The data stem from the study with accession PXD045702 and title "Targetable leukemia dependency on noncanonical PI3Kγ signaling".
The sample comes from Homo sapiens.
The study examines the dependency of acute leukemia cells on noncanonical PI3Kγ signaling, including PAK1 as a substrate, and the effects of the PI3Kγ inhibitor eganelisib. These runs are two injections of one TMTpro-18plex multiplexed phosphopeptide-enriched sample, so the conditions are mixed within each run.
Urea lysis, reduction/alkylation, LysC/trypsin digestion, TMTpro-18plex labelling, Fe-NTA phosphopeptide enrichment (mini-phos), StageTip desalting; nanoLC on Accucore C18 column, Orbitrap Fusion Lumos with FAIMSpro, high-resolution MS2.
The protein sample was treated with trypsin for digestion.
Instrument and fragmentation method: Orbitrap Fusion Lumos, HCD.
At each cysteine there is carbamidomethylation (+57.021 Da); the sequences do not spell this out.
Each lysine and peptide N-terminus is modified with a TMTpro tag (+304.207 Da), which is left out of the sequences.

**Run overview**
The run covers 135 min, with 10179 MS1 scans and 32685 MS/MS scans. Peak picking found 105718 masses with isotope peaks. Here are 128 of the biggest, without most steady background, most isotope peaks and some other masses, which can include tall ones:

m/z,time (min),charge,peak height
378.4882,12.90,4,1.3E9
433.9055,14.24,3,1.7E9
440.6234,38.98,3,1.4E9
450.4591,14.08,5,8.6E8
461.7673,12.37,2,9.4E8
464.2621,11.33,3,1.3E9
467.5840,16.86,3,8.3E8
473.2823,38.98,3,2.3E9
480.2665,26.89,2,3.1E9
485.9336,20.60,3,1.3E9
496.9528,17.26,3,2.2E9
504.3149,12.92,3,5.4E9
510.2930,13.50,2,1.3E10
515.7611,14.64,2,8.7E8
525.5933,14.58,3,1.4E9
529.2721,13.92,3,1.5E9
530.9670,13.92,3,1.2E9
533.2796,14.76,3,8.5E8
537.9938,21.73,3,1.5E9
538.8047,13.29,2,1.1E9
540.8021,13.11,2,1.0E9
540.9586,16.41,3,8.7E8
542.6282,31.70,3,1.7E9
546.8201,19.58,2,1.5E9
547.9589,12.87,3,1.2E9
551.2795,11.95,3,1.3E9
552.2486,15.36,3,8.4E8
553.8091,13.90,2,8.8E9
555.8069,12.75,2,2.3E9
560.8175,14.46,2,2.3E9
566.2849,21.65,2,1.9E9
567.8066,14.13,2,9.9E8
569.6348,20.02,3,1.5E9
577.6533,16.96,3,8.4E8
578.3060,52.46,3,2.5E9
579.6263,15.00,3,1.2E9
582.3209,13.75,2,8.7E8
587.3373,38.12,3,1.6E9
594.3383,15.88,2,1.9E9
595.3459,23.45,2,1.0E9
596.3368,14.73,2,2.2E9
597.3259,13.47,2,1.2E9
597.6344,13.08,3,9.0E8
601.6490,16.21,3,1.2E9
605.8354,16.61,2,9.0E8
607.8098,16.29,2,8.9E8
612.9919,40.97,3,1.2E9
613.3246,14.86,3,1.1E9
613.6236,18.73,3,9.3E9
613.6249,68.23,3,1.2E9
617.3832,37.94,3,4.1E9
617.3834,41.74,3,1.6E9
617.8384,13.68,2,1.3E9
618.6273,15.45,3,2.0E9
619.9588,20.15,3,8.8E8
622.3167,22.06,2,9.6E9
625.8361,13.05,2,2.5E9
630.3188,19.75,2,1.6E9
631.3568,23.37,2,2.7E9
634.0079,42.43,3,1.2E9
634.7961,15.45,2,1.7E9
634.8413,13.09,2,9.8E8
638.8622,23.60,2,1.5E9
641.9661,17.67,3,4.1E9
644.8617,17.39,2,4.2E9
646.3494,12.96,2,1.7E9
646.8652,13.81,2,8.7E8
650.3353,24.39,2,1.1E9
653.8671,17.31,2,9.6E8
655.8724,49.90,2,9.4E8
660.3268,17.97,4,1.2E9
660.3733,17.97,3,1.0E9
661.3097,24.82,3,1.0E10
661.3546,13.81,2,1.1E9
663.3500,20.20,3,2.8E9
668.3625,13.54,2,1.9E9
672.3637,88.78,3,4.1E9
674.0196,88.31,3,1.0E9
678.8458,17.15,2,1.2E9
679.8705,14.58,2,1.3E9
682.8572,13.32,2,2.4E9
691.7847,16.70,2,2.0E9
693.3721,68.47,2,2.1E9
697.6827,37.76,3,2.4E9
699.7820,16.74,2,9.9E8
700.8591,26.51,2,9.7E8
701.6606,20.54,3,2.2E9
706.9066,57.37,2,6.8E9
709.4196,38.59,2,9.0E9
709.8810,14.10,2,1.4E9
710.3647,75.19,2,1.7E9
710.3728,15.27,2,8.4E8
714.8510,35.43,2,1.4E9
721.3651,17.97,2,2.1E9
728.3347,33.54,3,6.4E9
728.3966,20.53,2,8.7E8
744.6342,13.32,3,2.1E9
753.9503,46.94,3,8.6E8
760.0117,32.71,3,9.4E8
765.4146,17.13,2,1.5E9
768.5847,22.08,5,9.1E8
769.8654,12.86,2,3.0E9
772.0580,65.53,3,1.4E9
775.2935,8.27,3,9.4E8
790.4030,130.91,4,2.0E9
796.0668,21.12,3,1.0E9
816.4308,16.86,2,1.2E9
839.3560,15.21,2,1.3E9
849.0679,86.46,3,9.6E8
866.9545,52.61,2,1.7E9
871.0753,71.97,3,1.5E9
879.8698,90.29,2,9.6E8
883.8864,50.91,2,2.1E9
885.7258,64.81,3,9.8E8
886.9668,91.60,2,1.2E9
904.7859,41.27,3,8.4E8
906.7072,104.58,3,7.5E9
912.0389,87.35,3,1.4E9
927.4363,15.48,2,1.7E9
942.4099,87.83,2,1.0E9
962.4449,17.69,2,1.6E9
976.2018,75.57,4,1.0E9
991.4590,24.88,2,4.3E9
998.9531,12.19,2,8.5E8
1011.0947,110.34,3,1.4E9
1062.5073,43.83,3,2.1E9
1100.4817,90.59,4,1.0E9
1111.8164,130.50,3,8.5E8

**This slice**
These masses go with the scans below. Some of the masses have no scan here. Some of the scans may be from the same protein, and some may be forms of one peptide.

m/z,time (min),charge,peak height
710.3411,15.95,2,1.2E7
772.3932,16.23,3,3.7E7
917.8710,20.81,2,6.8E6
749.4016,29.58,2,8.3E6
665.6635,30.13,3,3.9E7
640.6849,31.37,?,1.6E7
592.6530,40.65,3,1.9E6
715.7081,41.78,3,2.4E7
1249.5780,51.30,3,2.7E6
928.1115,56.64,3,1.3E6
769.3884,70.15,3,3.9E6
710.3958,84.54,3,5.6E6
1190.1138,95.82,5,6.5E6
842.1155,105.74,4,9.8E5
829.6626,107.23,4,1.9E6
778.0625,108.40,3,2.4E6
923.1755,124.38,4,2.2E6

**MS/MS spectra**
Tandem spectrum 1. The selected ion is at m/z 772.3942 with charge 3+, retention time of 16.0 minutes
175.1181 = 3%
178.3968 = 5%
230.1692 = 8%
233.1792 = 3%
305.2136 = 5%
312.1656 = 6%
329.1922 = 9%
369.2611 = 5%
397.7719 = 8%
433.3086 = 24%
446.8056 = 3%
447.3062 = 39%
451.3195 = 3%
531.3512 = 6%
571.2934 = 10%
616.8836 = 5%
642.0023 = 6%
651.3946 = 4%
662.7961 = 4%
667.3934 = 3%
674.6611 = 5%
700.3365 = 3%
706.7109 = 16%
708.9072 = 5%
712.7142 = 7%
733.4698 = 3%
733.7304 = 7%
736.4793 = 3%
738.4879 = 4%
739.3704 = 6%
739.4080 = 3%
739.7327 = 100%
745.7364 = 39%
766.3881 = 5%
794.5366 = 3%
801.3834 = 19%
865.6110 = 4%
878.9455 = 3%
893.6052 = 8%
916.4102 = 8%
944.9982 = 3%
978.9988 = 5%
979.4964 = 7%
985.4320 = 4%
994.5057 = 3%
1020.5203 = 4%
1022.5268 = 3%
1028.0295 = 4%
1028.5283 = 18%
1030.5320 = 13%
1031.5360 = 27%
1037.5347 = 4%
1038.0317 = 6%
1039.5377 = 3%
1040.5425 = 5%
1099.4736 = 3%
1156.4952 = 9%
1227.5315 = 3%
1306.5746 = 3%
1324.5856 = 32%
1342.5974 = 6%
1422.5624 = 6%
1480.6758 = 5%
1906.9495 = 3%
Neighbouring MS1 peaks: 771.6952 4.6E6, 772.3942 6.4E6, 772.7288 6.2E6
Peak identities: nothing assigned
Peptide call: not identified

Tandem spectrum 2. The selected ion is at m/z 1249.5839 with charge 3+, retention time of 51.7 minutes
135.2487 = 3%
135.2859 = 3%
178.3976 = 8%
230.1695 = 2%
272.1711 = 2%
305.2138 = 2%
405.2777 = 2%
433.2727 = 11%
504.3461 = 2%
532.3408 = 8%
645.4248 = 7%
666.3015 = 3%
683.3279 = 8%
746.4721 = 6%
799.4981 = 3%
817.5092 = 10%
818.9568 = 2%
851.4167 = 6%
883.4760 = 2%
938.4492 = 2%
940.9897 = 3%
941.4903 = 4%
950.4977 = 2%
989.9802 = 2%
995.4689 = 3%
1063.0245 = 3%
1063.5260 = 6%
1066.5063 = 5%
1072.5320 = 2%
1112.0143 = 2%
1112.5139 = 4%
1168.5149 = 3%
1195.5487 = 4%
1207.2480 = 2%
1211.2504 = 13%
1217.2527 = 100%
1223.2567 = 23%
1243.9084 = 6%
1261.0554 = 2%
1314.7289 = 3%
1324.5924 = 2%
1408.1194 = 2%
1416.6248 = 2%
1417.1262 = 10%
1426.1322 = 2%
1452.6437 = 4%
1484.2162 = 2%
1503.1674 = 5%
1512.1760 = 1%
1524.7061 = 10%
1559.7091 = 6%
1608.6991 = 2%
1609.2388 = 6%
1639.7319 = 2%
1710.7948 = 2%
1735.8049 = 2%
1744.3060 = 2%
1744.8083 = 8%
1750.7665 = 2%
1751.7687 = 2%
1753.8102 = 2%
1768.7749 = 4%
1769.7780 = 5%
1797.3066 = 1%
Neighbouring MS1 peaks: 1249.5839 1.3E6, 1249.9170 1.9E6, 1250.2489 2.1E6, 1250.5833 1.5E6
Peak identities: {"y2+ +PR": 272.1711, "y6+": 683.3279, "y8+ +PA": 851.4167, "y9+ +S": 938.4492, "y10+ +G": 995.4689, "y11+ +A": 1066.5063, "y12+ +E": 1195.5487, "y13+ +E": 1324.5924, "y15+ +SL": 1524.7061, "y16+ +D": 1639.7319, "y17+ +E": 1768.7749, "b1+ +Q": 433.2727, "b2+ +V": 532.3408, "b3+ +L": 645.4248, "b4+ +T": 746.4721, "b5+ +A": 817.5092, "b11+": 1314.7289, "b16++": 989.9802, "b18++ +ED": 1112.0143, "y6-NH3+": 666.3015, "y17-H2O+": 1750.7665, "y28-H3PO4++": 1416.6248, "b5-H2O+": 799.4981, "b14-H3PO4++": 818.9568, "b15-H3PO4++": 883.4760, "b16-H3PO4++": 940.9897, "b18-H3PO4++": 1063.0245, "a1+": 405.2777, "a2+": 504.3461, "parent-NH3+++": 1243.9084, "whole tag": 305.2138, "b16-H3PO4++ 13C": 941.4903, "b18-H3PO4++ 13C": 1063.5260, "b18++ 13C": 1112.5139, "y17-H2O+ 13C": 1751.7687, "y17+ 13C": 1769.7780}
Peptide call: QVLTAPGSAGQPRS[Phospho]EDEDSLEEAGSPAPGPCPR (very likely, 85%); else QVLTAPGS[Phospho]AGQPRSEDEDSLEEAGSPAPGPCPR (long shot, 10%)
The fragments leave the site open.

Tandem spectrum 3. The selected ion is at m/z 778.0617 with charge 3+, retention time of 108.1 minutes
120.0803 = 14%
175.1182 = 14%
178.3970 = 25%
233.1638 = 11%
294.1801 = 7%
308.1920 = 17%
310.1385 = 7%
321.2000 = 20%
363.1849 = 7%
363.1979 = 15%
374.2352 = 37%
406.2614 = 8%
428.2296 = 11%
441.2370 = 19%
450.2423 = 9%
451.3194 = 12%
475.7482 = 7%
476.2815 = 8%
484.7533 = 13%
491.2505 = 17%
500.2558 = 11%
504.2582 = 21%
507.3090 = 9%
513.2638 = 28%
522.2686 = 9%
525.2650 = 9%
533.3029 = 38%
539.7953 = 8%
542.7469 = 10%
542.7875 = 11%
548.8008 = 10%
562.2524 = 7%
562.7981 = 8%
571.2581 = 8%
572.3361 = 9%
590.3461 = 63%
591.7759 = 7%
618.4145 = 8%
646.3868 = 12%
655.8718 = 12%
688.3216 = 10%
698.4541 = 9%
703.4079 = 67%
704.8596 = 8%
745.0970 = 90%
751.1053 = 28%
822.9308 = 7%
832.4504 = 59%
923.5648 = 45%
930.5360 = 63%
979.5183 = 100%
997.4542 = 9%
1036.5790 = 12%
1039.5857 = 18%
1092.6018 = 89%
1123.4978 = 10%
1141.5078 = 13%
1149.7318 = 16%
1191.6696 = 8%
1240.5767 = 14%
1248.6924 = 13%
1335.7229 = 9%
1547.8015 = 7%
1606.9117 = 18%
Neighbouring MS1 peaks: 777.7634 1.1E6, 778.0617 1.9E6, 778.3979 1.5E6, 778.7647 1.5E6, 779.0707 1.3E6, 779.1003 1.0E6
Peak identities: {"y1+ +R": 175.1182, "y3+ +ST": 363.1979, "y4+ +I": 476.2815, "y5+ +G": 533.3029, "y6+ +L": 646.3868, "y7+ +G": 703.4079, "y8+ +E": 832.4504, "y9+ +F": 979.5183, "y10+ +L": 1092.6018, "y11+ +V": 1191.6696, "y12+ +G": 1248.6924, "y13+ +S": 1335.7229, "y15+ +PD": 1547.8015, "y16++ +P": 822.9308, "b1+ +T": 406.2614, "b2+ +T": 507.3090, "b3+ +T[Phospho]": 688.3216, "b6+ +PPD": 997.4542, "b8+ +SG": 1141.5078, "b9+ +V": 1240.5767, "b3-H3PO4+": 590.3461, "b8-H2O+": 1123.4978, "internal PPD": 310.1385, "Imm-F": 120.0803}
Peptide call: TTT[Phospho]PPDSGVLFEGLGISTR (near certain, 98%)

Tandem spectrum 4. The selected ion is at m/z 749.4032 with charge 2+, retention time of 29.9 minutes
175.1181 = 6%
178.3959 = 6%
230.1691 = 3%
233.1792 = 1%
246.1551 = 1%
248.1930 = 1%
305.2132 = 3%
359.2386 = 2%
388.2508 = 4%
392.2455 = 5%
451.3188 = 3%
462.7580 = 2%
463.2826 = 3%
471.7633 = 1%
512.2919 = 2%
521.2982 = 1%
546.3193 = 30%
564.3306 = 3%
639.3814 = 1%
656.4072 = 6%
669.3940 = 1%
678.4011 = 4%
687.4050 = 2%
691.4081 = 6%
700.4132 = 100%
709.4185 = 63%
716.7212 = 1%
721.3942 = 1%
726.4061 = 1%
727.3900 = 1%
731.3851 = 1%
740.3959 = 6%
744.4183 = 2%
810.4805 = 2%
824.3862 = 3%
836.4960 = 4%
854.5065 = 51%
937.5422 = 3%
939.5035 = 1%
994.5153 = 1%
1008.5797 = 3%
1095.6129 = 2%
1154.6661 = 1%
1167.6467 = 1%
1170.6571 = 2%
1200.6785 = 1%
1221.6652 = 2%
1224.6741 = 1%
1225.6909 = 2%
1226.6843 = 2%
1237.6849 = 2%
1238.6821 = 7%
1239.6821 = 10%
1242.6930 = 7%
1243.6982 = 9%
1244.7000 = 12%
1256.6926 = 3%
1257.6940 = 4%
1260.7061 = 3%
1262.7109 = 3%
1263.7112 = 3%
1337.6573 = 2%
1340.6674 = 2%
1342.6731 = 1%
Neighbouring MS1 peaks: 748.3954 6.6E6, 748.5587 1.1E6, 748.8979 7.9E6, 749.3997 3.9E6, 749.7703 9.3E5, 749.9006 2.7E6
Peak identities: {"y1+ +R": 175.1181, "y2+ +A": 246.1551, "y3+ +I": 359.2386, "y6+ +PTV": 656.4072, "y8+ +PT": 854.5065, "b1+ +S": 392.2455, "b2+ +A": 463.2826, "y6-NH3+": 639.3814, "y8-H2O+": 836.4960, "y9-H3PO4+": 937.5422, "y10-H3PO4+": 1008.5797, "b3-H3PO4+": 546.3193, "b5-H3PO4+": 744.4183, "b5-H2O+": 824.3862, "b9-H3PO4+": 1154.6661, "parent-H3PO4++": 700.4132, "parent-H2O++": 740.3959, "whole tag": 305.2132}
Peptide call: SAT[Phospho]PTPTVIAR (near certain, 98%)

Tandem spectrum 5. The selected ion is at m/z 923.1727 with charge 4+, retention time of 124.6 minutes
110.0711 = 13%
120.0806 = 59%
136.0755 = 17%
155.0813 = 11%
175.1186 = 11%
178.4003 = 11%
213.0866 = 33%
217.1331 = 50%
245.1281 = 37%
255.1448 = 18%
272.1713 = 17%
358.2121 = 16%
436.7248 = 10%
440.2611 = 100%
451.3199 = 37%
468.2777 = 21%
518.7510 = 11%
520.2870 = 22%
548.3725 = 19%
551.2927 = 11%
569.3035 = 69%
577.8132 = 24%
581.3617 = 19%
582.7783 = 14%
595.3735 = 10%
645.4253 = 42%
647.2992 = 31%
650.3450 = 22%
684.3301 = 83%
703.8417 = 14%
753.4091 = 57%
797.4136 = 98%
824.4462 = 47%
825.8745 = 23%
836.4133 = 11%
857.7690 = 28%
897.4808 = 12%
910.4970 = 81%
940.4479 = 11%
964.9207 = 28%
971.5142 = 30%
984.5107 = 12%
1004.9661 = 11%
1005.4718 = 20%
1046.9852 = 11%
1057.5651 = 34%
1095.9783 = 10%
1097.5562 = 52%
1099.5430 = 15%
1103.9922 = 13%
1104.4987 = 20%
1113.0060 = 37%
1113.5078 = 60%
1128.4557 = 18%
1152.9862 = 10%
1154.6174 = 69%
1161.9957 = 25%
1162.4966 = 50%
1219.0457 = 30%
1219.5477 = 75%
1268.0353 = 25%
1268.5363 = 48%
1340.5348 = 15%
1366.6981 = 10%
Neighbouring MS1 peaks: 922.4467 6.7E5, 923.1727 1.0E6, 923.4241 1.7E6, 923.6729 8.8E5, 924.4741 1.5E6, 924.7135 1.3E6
Peak identities: {"y1+ +R": 175.1186, "y2+ +P": 272.1713, "y4+ +PA": 440.2611, "y5+ +E": 569.3035, "y6+ +D": 684.3301, "y7+ +L": 797.4136, "y8+ +L": 910.4970, "y9+ +F": 1057.5651, "y10+ +P": 1154.6174, "y10++": 577.8132, "y12+ +PD": 1366.6981, "b1+ +Y": 468.2777, "b2+ +L": 581.3617, "b4+ +GD": 753.4091, "b5+ +A": 824.4462, "b6+ +F": 971.5142, "b18++": 1161.9957, "b20++ +PD": 1268.0353, "y2-NH3+": 255.1448, "y5-H2O+": 551.2927, "y9-H2O++": 520.2870, "b8-H3PO4+": 1097.5562, "b15-H3PO4++": 940.4479, "b16-H3PO4++": 1004.9661, "b17-NH3++": 1095.9783, "b18-H3PO4++": 1113.0060, "b18-H2O++": 1152.9862, "b20-H3PO4++": 1219.0457, "internal DP": 213.0866, "internal PF-CO": 217.1331, "internal PF": 245.1281, "internal PFL": 358.2121, "Imm-H": 110.0711, "Imm-F": 120.0806, "Imm-Y": 136.0755, "b16-H3PO4++ 13C": 1005.4718, "b18-H3PO4++ 13C": 1113.5078, "b18++ 13C": 1162.4966, "b20-H3PO4++ 13C": 1219.5477, "b20++ 13C": 1268.5363}
Peptide call: YLGDAFGS[Phospho]PQTDHGFETDPDPFLLDEPAPR isolated at M+1 (very likely, 95%)

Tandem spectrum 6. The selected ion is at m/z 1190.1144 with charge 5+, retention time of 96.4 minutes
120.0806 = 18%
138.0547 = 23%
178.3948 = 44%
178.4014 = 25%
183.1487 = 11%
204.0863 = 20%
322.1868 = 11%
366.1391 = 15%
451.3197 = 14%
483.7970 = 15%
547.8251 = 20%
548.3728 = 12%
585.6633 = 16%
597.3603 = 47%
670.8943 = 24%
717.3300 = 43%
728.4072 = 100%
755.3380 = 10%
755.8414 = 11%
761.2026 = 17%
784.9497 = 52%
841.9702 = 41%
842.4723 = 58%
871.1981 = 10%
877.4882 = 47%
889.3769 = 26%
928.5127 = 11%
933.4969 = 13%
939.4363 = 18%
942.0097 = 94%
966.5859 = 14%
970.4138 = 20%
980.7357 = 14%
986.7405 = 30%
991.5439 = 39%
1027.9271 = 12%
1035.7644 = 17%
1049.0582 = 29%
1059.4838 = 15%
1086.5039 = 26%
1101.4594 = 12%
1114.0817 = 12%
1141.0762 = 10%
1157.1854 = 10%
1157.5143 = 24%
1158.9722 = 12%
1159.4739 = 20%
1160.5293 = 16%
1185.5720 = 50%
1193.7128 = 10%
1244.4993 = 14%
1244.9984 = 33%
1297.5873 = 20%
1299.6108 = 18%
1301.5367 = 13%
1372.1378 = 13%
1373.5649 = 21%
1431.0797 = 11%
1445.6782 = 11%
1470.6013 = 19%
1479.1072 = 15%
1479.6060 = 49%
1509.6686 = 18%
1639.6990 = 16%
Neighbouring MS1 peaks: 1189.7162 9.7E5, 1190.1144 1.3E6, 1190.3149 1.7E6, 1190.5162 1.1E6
Peak identities: nothing assigned
Peptide call: no confident match

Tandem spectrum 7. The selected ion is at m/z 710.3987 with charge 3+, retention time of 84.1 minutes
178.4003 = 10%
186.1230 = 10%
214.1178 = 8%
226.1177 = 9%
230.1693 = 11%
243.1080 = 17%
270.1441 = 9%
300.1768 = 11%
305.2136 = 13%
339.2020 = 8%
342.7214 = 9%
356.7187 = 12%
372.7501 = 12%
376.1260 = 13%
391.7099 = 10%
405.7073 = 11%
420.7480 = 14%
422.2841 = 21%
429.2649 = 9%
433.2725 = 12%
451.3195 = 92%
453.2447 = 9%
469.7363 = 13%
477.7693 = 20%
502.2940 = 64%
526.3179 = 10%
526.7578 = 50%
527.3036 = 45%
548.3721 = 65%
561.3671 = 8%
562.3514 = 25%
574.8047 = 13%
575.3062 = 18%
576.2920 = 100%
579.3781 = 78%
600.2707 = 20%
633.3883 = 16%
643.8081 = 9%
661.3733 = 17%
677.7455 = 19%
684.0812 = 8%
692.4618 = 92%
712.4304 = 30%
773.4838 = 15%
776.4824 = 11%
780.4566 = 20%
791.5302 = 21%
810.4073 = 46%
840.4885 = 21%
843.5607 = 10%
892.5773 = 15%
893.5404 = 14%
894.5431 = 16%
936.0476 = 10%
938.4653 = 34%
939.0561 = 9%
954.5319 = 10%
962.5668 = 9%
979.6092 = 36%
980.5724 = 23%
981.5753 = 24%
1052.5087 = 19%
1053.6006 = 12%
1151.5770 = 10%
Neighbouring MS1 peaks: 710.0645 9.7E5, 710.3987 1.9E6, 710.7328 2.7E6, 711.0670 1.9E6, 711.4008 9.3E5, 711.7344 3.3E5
Peak identities: {"y1+ +K": 451.3195, "y2+ +P": 548.3721, "y4+ +PQ": 773.4838, "y7++ +PPT[Phospho]": 574.8047, "b1+ +Q": 433.2725, "b3+ +LS": 633.3883, "b4+ +F": 780.4566, "b5+ +I": 893.5404, "b6+ +S": 980.5724, "b6-H2O+": 962.5668, "whole tag": 305.2136, "y7++ 13C": 575.3062, "b5+ 13C": 894.5431, "b6+ 13C": 981.5753}
Peptide call: QLSFISPPT[Phospho]PQPK isolated at M+1 (near certain, 98%)

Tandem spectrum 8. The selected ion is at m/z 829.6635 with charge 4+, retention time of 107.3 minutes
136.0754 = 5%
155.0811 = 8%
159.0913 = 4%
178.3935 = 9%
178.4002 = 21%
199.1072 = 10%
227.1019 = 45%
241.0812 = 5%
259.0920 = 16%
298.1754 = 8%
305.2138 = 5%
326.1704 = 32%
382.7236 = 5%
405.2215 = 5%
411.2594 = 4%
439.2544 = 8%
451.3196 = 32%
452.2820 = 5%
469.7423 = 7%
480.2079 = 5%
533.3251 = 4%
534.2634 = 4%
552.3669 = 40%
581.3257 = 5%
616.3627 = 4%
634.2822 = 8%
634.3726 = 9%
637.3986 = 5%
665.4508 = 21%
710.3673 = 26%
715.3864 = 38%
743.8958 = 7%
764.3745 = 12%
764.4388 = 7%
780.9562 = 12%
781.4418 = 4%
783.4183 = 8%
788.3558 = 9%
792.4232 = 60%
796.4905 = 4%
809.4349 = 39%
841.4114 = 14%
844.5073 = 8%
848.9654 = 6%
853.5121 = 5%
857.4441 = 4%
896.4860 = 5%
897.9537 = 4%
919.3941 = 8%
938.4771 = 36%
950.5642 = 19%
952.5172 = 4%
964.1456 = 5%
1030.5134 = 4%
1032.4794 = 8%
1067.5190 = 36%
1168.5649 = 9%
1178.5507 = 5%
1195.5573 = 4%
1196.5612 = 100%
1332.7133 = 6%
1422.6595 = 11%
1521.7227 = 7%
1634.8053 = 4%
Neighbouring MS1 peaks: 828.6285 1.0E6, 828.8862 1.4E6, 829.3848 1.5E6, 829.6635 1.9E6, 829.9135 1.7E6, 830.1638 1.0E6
Peak identities: {"y1+ +K": 451.3196, "y2+ +T": 552.3669, "y3+ +L": 665.4508, "y4+ +M": 796.4905, "y5+ +G": 853.5121, "y6+ +P": 950.5642, "y11++": 764.3745, "y13++ +PG": 841.4114, "y14++ +I": 897.9537, "b1+ +F": 452.2820, "b2+ +E": 581.3257, "b3+ +E": 710.3673, "b4+ +V": 809.4349, "b5+ +E": 938.4771, "b6+ +E": 1067.5190, "b7+ +E": 1196.5612, "b9+ +PE": 1422.6595, "b10+ +V": 1521.7227, "b11+ +I": 1634.8053, "y10-H3PO4+": 1332.7133, "y11-H3PO4++": 715.3864, "y12-H3PO4++": 743.8958, "y13-H3PO4++": 792.4232, "y14-H3PO4++": 848.9654, "b7-H2O+": 1178.5507, "a4+": 781.4418, "a7+": 1168.5649, "internal PG": 155.0811, "internal EP-CO": 199.1072, "internal EP": 227.1019, "internal EE-H2O": 241.0812, "internal EE": 259.0920, "internal PEV": 326.1704, "internal PEVI": 439.2544, "whole tag": 305.2138}
Peptide call: FEEVEEEPEVIPGPPSES[Phospho]PGMLTK (likely, 80%); else FEEVEEEPEVIPGPPS[Phospho]ESPGMLTK (long shot, 20%)
The fragments leave the site open.

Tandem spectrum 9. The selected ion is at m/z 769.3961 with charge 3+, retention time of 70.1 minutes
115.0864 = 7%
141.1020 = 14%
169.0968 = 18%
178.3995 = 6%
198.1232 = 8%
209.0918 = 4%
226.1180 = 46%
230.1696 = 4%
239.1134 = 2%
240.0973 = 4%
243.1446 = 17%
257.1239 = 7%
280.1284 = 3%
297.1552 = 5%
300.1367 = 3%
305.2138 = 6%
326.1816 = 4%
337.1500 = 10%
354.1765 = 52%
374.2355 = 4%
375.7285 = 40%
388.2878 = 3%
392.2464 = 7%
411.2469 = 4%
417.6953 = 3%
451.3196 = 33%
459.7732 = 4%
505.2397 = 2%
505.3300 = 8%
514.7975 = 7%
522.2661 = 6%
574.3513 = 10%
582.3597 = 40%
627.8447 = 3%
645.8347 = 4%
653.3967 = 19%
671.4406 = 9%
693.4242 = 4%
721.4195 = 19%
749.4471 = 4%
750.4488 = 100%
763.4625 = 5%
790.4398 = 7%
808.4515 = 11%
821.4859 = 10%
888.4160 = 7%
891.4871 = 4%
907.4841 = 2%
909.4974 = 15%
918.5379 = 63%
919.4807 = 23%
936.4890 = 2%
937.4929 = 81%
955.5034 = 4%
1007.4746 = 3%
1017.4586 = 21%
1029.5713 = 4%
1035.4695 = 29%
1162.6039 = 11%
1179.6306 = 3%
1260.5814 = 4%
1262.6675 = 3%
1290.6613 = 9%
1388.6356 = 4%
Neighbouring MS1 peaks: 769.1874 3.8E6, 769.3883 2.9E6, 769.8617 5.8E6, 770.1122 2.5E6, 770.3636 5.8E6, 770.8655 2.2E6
Peak identities: {"y1+ +K": 451.3196, "y2+ +M": 582.3597, "y3+ +A": 653.3967, "y4+ +P": 750.4488, "y4++": 375.7285, "y5+ +A": 821.4859, "y5++": 411.2469, "y6+ +P": 918.5379, "y6++": 459.7732, "b1+ +S": 392.2464, "b2+ +L": 505.3300, "b6+": 1035.4695, "b8+ +PQ": 1260.5814, "b9+ +Q": 1388.6356, "y7-NH3+": 1029.5713, "y9-NH3++": 627.8447, "b3-H3PO4+": 574.3513, "b4-H3PO4+": 721.4195, "b5-H3PO4+": 808.4515, "b5-H2O+": 888.4160, "b6-H3PO4+": 937.4929, "b6-H2O+": 1017.4586, "b8-H3PO4+": 1162.6039, "b9-H3PO4+": 1290.6613, "a6+": 1007.4746, "internal PA-CO": 141.1020, "internal PA": 169.0968, "internal PQ-CO": 198.1232, "internal PQ": 226.1180, "internal QQ": 257.1239, "internal QPA": 297.1552, "internal PAM": 300.1367, "internal PQQ": 354.1765, "internal PQQPA": 522.2661, "whole tag": 305.2138}
Peptide call: SLS[Phospho]FSEPQQPAPAMK (near certain, 98%)

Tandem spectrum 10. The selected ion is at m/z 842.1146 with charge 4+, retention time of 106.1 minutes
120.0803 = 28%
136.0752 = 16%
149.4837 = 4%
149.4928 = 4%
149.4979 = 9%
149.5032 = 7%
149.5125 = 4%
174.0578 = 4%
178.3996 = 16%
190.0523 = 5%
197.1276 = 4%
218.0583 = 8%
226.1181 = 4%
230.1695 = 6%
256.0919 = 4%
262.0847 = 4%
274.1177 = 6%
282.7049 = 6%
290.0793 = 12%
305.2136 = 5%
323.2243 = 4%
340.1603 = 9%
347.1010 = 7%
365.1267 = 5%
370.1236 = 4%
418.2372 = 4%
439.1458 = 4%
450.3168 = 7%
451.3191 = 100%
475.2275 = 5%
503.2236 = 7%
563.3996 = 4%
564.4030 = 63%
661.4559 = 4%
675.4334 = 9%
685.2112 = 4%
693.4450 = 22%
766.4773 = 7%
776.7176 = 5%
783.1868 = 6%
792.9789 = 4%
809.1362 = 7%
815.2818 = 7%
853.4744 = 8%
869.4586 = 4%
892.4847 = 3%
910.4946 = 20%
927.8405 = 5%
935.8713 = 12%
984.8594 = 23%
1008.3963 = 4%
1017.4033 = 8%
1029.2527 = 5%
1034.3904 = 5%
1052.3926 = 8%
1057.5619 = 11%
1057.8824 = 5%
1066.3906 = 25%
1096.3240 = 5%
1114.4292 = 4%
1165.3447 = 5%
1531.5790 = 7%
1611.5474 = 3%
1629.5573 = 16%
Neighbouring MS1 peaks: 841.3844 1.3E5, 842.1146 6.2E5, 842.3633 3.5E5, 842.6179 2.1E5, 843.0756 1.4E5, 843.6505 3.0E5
Peak identities: nothing assigned
Peptide call: no confident match

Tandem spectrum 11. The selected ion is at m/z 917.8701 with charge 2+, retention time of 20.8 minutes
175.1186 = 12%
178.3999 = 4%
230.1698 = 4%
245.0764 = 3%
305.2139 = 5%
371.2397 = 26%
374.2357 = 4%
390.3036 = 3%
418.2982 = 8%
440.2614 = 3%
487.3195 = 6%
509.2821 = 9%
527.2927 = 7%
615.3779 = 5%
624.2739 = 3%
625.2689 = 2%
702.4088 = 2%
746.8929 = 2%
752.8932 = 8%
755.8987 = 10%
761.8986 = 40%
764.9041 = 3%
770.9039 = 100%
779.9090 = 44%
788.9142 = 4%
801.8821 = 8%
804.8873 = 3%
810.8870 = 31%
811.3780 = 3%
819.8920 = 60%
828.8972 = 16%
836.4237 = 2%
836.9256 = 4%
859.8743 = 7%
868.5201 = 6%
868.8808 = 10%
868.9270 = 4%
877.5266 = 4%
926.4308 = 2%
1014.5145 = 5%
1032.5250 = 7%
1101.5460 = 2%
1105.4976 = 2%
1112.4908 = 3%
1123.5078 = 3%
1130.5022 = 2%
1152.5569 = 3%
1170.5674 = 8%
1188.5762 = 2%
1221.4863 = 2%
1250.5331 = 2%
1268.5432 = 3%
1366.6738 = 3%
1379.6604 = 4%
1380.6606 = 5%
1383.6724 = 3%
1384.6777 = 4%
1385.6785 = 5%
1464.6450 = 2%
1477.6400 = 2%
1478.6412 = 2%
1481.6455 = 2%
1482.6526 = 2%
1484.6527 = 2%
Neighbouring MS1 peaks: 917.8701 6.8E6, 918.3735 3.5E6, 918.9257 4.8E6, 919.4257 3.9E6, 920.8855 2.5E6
Peak identities: {"y1+ +R": 175.1186, "y3+ +PV": 371.2397, "y5+ +SS[Phospho]": 625.2689, "b1+ +L": 418.2982, "y4-H3PO4+": 440.2614, "y5-H3PO4+": 527.2927, "b2-H3PO4+": 487.3195, "b3-H3PO4+": 615.3779, "b4-H3PO4+": 702.4088, "b7-H3PO4+": 1112.4908, "a1+": 390.3036, "parent-H3PO4++": 868.8808, "whole tag": 305.2139}
Peptide call: LS[Phospho]QSS[Phospho]QDSS[Phospho]PVR (likely, 80%); else LS[Phospho]QSS[Phospho]QDS[Phospho]SPVR (long shot, 5%)
The fragments leave the site open.

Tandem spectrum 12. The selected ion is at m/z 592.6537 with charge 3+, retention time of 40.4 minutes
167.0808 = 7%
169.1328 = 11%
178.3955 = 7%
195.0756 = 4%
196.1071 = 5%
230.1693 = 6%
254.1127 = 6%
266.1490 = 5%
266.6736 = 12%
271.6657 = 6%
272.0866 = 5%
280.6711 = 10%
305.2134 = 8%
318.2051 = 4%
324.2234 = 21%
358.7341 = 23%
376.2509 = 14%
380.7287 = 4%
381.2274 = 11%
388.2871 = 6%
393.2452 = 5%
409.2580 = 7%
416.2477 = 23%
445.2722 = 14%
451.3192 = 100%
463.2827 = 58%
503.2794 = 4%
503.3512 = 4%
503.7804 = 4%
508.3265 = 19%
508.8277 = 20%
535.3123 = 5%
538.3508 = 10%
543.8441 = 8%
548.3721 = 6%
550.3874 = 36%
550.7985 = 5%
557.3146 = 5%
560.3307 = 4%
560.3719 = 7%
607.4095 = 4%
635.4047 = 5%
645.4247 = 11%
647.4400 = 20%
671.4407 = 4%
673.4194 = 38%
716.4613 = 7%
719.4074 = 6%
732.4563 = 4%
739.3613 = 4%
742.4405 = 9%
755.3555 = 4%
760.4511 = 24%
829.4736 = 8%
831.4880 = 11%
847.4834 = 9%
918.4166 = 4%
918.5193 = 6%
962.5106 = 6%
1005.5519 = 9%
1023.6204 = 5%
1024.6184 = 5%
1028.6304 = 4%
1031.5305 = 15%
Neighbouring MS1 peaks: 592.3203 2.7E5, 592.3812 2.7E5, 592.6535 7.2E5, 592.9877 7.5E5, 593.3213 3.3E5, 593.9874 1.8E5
Peak identities: {"y1+ +K": 451.3192, "y2+ +V": 550.3874, "y3+ +P": 647.4400, "y3++": 324.2234, "b1+ +A": 376.2509, "b2+ +S": 463.2827, "b3+ +P": 560.3307, "b4+ +L": 673.4194, "b5+ +S": 760.4511, "b6+ +S": 847.4834, "b7+ +D": 962.5106, "y4-H3PO4+": 716.4613, "y4-H3PO4++": 358.7341, "y5-H3PO4+": 831.4880, "y5-H3PO4++": 416.2477, "y6-H3PO4+": 918.5193, "y7-H3PO4+": 1005.5519, "y7-H3PO4++": 503.2794, "b2-H2O+": 445.2722, "b5-H2O+": 742.4405, "b6-H2O+": 829.4736, "b8-H3PO4+": 1031.5305, "a4+": 645.4247, "a5+": 732.4563, "whole tag": 305.2134, "y7-H3PO4++ 13C": 503.7804}
Peptide call: ASPLSSDS[Phospho]PVK (near certain, 99%)

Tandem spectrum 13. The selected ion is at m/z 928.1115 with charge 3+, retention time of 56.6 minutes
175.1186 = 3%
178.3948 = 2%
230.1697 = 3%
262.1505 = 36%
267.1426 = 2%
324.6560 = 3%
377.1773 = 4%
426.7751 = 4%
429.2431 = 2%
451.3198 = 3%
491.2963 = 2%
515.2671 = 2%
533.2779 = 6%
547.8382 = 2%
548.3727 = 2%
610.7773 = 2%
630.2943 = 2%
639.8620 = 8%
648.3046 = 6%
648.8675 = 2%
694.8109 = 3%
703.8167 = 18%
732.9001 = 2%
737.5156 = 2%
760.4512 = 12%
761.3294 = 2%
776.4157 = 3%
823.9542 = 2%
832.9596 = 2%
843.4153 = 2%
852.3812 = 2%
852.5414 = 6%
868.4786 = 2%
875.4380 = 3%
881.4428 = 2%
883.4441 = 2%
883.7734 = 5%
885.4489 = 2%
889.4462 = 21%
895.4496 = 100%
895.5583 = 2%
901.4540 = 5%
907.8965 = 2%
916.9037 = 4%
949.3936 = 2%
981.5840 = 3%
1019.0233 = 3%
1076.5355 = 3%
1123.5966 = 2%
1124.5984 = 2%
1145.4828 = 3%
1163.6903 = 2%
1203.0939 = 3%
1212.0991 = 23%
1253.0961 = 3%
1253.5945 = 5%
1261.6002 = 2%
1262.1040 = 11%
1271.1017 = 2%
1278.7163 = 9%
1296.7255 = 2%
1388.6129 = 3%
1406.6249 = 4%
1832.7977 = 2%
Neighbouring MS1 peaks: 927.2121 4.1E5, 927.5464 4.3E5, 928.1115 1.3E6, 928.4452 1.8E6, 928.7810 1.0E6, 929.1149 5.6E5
Peak identities: {"y1+ +R": 175.1186, "y2+ +S": 262.1505, "y3+ +D": 377.1773, "y4+ +R": 533.2779, "y4++": 267.1426, "y5+ +D": 648.3046, "y5++": 324.6560, "y8+ +GED": 949.3936, "y11++ +SLA": 610.7773, "y12+ +W": 1406.6249, "y12++": 703.8167, "y13++ +D": 761.3294, "b1+ +K": 737.5156, "b2+ +D": 852.5414, "b2++": 426.7751, "b3+ +E": 981.5840, "b3++": 491.2963, "b4++ +L": 547.8382, "y4-H2O+": 515.2671, "y5-H2O+": 630.2943, "y12-H2O+": 1388.6129, "y12-H2O++": 694.8109, "y15-H3PO4++": 852.3812, "y16-H3PO4+": 1832.7977, "y16-H3PO4++": 916.9037, "b5-H3PO4+": 1163.6903, "b6-H3PO4+": 1278.7163, "b6-H3PO4++": 639.8620, "b7-H3PO4++": 732.9001, "b8-H3PO4++": 776.4157, "b9-H3PO4++": 832.9596, "b10-H3PO4++": 868.4786, "b13-H3PO4++": 1019.0233, "b14-H3PO4++": 1076.5355, "b16-H3PO4++": 1212.0991, "parent-H3PO4+++": 895.4496}
Peptide call: KDELS[Phospho]DWSLAGEDDRDSR (near certain, 99%)

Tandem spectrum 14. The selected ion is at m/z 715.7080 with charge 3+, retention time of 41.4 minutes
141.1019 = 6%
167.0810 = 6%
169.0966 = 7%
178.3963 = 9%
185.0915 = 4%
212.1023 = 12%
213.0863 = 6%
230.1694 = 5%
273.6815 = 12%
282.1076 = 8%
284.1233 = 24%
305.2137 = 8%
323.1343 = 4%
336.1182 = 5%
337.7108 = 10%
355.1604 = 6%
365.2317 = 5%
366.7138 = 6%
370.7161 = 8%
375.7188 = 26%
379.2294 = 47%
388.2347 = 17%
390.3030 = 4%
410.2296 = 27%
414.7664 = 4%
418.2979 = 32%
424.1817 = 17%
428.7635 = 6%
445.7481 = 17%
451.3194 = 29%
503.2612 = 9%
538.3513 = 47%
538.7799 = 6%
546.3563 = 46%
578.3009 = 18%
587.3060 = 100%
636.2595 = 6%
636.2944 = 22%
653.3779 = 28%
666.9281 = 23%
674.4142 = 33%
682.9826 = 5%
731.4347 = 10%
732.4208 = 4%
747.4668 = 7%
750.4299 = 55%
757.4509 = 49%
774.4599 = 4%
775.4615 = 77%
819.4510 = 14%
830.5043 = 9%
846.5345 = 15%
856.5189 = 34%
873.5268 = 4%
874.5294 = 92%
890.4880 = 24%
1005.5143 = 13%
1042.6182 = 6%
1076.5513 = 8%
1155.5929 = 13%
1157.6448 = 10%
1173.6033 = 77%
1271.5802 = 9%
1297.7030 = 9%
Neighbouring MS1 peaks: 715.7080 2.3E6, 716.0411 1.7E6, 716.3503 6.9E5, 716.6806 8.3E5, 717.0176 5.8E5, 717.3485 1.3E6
Peak identities: {"y1+ +K": 451.3194, "y2+ +S": 538.3513, "y3+ +D": 653.3779, "y4+ +P": 750.4299, "y4++": 375.7188, "y9+": 1271.5802, "y9++": 636.2944, "b1+ +L": 418.2979, "b2+ +Q": 546.3563, "b3+ +Q": 674.4142, "b4+ +T": 775.4615, "b5+ +V": 874.5294, "b7+ +PA": 1042.6182, "b8+ +D": 1157.6448, "y4-H2O+": 732.4208, "y4-H2O++": 366.7138, "y5-H3PO4+": 819.4510, "y5-H3PO4++": 410.2296, "y6-H3PO4+": 890.4880, "y6-H3PO4++": 445.7481, "y7-H3PO4+": 1005.5143, "y7-H3PO4++": 503.2612, "y8-H3PO4+": 1076.5513, "y8-H3PO4++": 538.7799, "y9-H3PO4+": 1173.6033, "y9-H3PO4++": 587.3060, "b4-H2O+": 757.4509, "b5-H2O+": 856.5189, "b10-H3PO4+": 1297.7030, "a1+": 390.3030, "a4+": 747.4668, "a5+": 846.5345, "internal PA-CO": 141.1019, "internal PA": 169.0966, "internal PD-CO": 185.0915, "internal PD": 213.0863, "internal PAD": 284.1233, "internal PADA": 355.1604, "whole tag": 305.2137}
Peptide call: LQQTVPADAS[Phospho]PDSK (near certain, 99%)

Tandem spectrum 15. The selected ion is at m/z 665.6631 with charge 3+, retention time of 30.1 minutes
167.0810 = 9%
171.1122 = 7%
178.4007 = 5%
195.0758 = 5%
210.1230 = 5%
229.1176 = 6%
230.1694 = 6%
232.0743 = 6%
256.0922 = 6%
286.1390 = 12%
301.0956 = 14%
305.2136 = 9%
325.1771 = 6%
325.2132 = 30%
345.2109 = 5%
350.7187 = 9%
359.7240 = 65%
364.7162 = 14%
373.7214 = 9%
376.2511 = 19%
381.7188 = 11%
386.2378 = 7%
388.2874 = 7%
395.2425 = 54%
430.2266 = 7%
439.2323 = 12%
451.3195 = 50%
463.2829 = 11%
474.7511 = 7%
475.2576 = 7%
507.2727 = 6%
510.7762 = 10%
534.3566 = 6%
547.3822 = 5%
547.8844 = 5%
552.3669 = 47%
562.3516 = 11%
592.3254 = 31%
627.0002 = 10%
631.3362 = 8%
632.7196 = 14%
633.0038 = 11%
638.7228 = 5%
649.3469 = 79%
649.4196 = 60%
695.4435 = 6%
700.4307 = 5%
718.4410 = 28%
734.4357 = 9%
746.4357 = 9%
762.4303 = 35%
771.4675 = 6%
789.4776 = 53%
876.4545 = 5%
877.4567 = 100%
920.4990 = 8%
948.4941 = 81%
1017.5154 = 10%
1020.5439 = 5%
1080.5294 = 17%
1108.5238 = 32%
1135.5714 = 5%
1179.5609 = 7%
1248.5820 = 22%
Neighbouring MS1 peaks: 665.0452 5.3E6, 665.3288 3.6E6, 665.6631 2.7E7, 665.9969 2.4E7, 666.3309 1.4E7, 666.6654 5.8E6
Peak identities: {"y1+ +K": 451.3195, "y2+ +T": 552.3669, "y3+ +P": 649.4196, "y3++": 325.2132, "b1+ +A": 376.2511, "b2+ +S": 463.2829, "b3+ +E": 592.3254, "b4+ +G": 649.3469, "b5+ +L": 762.4303, "b6+ +D": 877.4567, "b7+ +A": 948.4941, "b8+ +C": 1108.5238, "b9+ +A": 1179.5609, "y2-H2O+": 534.3566, "y4-H3PO4+": 718.4410, "y4-H3PO4++": 359.7240, "y5-H3PO4+": 789.4776, "y5-H3PO4++": 395.2425, "y6-H3PO4++": 475.2576, "y7-H3PO4+": 1020.5439, "y7-H3PO4++": 510.7762, "y8-H3PO4+": 1135.5714, "b4-H2O+": 631.3362, "b10-H3PO4+": 1248.5820, "a5+": 734.4357, "a7+": 920.4990, "a8+": 1080.5294, "parent-H3PO4+++": 633.0038, "internal GL": 171.1122, "internal LD": 229.1176, "internal AC": 232.0743, "internal GLD": 286.1390, "whole tag": 305.2136}
Peptide call: ASEGLDACAS[Phospho]PTK (near certain, 99%)

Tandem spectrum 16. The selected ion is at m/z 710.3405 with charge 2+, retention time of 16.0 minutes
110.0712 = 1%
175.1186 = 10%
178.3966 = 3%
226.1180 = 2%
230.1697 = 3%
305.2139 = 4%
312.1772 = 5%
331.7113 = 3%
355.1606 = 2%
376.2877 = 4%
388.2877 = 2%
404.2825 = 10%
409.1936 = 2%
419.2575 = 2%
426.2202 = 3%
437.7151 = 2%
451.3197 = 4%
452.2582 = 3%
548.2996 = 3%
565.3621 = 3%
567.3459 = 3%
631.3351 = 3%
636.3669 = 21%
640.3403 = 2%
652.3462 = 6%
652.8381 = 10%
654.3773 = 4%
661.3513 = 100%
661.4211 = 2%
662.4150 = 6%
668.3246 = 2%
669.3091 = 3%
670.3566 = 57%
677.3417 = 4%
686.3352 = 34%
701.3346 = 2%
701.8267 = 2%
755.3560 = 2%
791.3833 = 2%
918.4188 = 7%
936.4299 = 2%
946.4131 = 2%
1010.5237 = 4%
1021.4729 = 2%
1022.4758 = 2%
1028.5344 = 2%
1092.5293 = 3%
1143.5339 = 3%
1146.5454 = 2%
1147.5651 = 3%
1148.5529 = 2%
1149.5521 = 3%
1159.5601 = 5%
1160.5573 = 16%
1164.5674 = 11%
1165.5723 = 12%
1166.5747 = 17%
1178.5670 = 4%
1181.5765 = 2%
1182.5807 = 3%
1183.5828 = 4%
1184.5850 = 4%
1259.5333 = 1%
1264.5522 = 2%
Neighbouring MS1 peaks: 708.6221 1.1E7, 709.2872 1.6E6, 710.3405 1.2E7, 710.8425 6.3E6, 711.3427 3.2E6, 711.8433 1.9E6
Peak identities: {"y1+ +R": 175.1186, "y2+ +H": 312.1772, "y3+ +N": 426.2202, "y5+ +PY": 686.3352, "b1+ +V": 404.2825, "b2+ +Y": 567.3459, "y3-NH3+": 409.1936, "y5-NH3+": 669.3091, "y6-H3PO4+": 755.3560, "y7-H3PO4+": 918.4188, "b3-H3PO4+": 636.3669, "b6-H3PO4+": 1010.5237, "a1+": 376.2877, "parent-H3PO4++": 661.3513, "parent-H2O++": 701.3346, "parent-NH3++": 701.8267, "Imm-H": 110.0712, "whole tag": 305.2139}
Peptide call: VYS[Phospho]PYNHR (near certain, 99%)

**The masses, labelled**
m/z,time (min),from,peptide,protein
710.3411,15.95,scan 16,VYS[Phospho]PYNHR,TOPORS
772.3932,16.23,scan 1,unknown,-
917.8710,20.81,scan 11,LS[Phospho]QSS[Phospho]QDSS[Phospho]PVR (site uncertain),KAT7
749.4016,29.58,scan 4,SAT[Phospho]PTPTVIAR,ZNF516
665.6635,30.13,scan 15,ASEGLDACAS[Phospho]PTK,ZNF516
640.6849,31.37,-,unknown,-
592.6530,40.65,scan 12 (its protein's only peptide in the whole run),ASPLSSDS[Phospho]PVK,C2CD2 (rests on one peptide)
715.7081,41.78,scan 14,LQQTVPADAS[Phospho]PDSK,TOPORS
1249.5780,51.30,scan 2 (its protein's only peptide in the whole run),QVLTAPGSAGQPRS[Phospho]EDEDSLEEAGSPAPGPCPR (site uncertain),KLHDC4 (rests on one peptide)
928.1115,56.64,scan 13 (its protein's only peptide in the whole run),KDELS[Phospho]DWSLAGEDDRDSR,FXR1 (rests on one peptide)
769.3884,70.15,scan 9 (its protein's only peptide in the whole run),SLS[Phospho]FSEPQQPAPAMK,ZNF395 (rests on one peptide)
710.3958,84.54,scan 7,QLSFISPPT[Phospho]PQPK isolated at M+1,PRPF3
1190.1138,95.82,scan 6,unknown,-
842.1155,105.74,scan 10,unknown,-
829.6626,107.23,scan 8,FEEVEEEPEVIPGPPSES[Phospho]PGMLTK (site uncertain),PRPF3
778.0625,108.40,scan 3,TTT[Phospho]PPDSGVLFEGLGISTR,TOPORS
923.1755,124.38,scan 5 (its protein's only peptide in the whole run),YLGDAFGS[Phospho]PQTDHGFETDPDPFLLDEPAPR isolated at M+1,ZNF395 (rests on one peptide)

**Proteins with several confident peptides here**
- Scans 3, 14 and 16: 3 peptides of E3 ubiquitin-protein ligase Topors (TOPORS, Q9NS56). These scans cover residues 89-102, 203-221 and 583-590 of its 1045 residues.
- Scans 4 and 15: 2 peptides of Zinc finger protein 516 (ZNF516, Q92618). These scans cover residues 107-119 and 928-938 of its 1163 residues.
- Scans 5 and 9: 2 peptides of Zinc finger protein 395 (ZNF395, Q9H8N7). These scans cover residues 241-270 and 447-461 of its 513 residues.
- Scans 7 and 8: 2 peptides of U4/U6 small nuclear ribonucleoprotein Prp3 (PRPF3, O43395). These scans cover residues 116-139 and 159-171 of its 683 residues.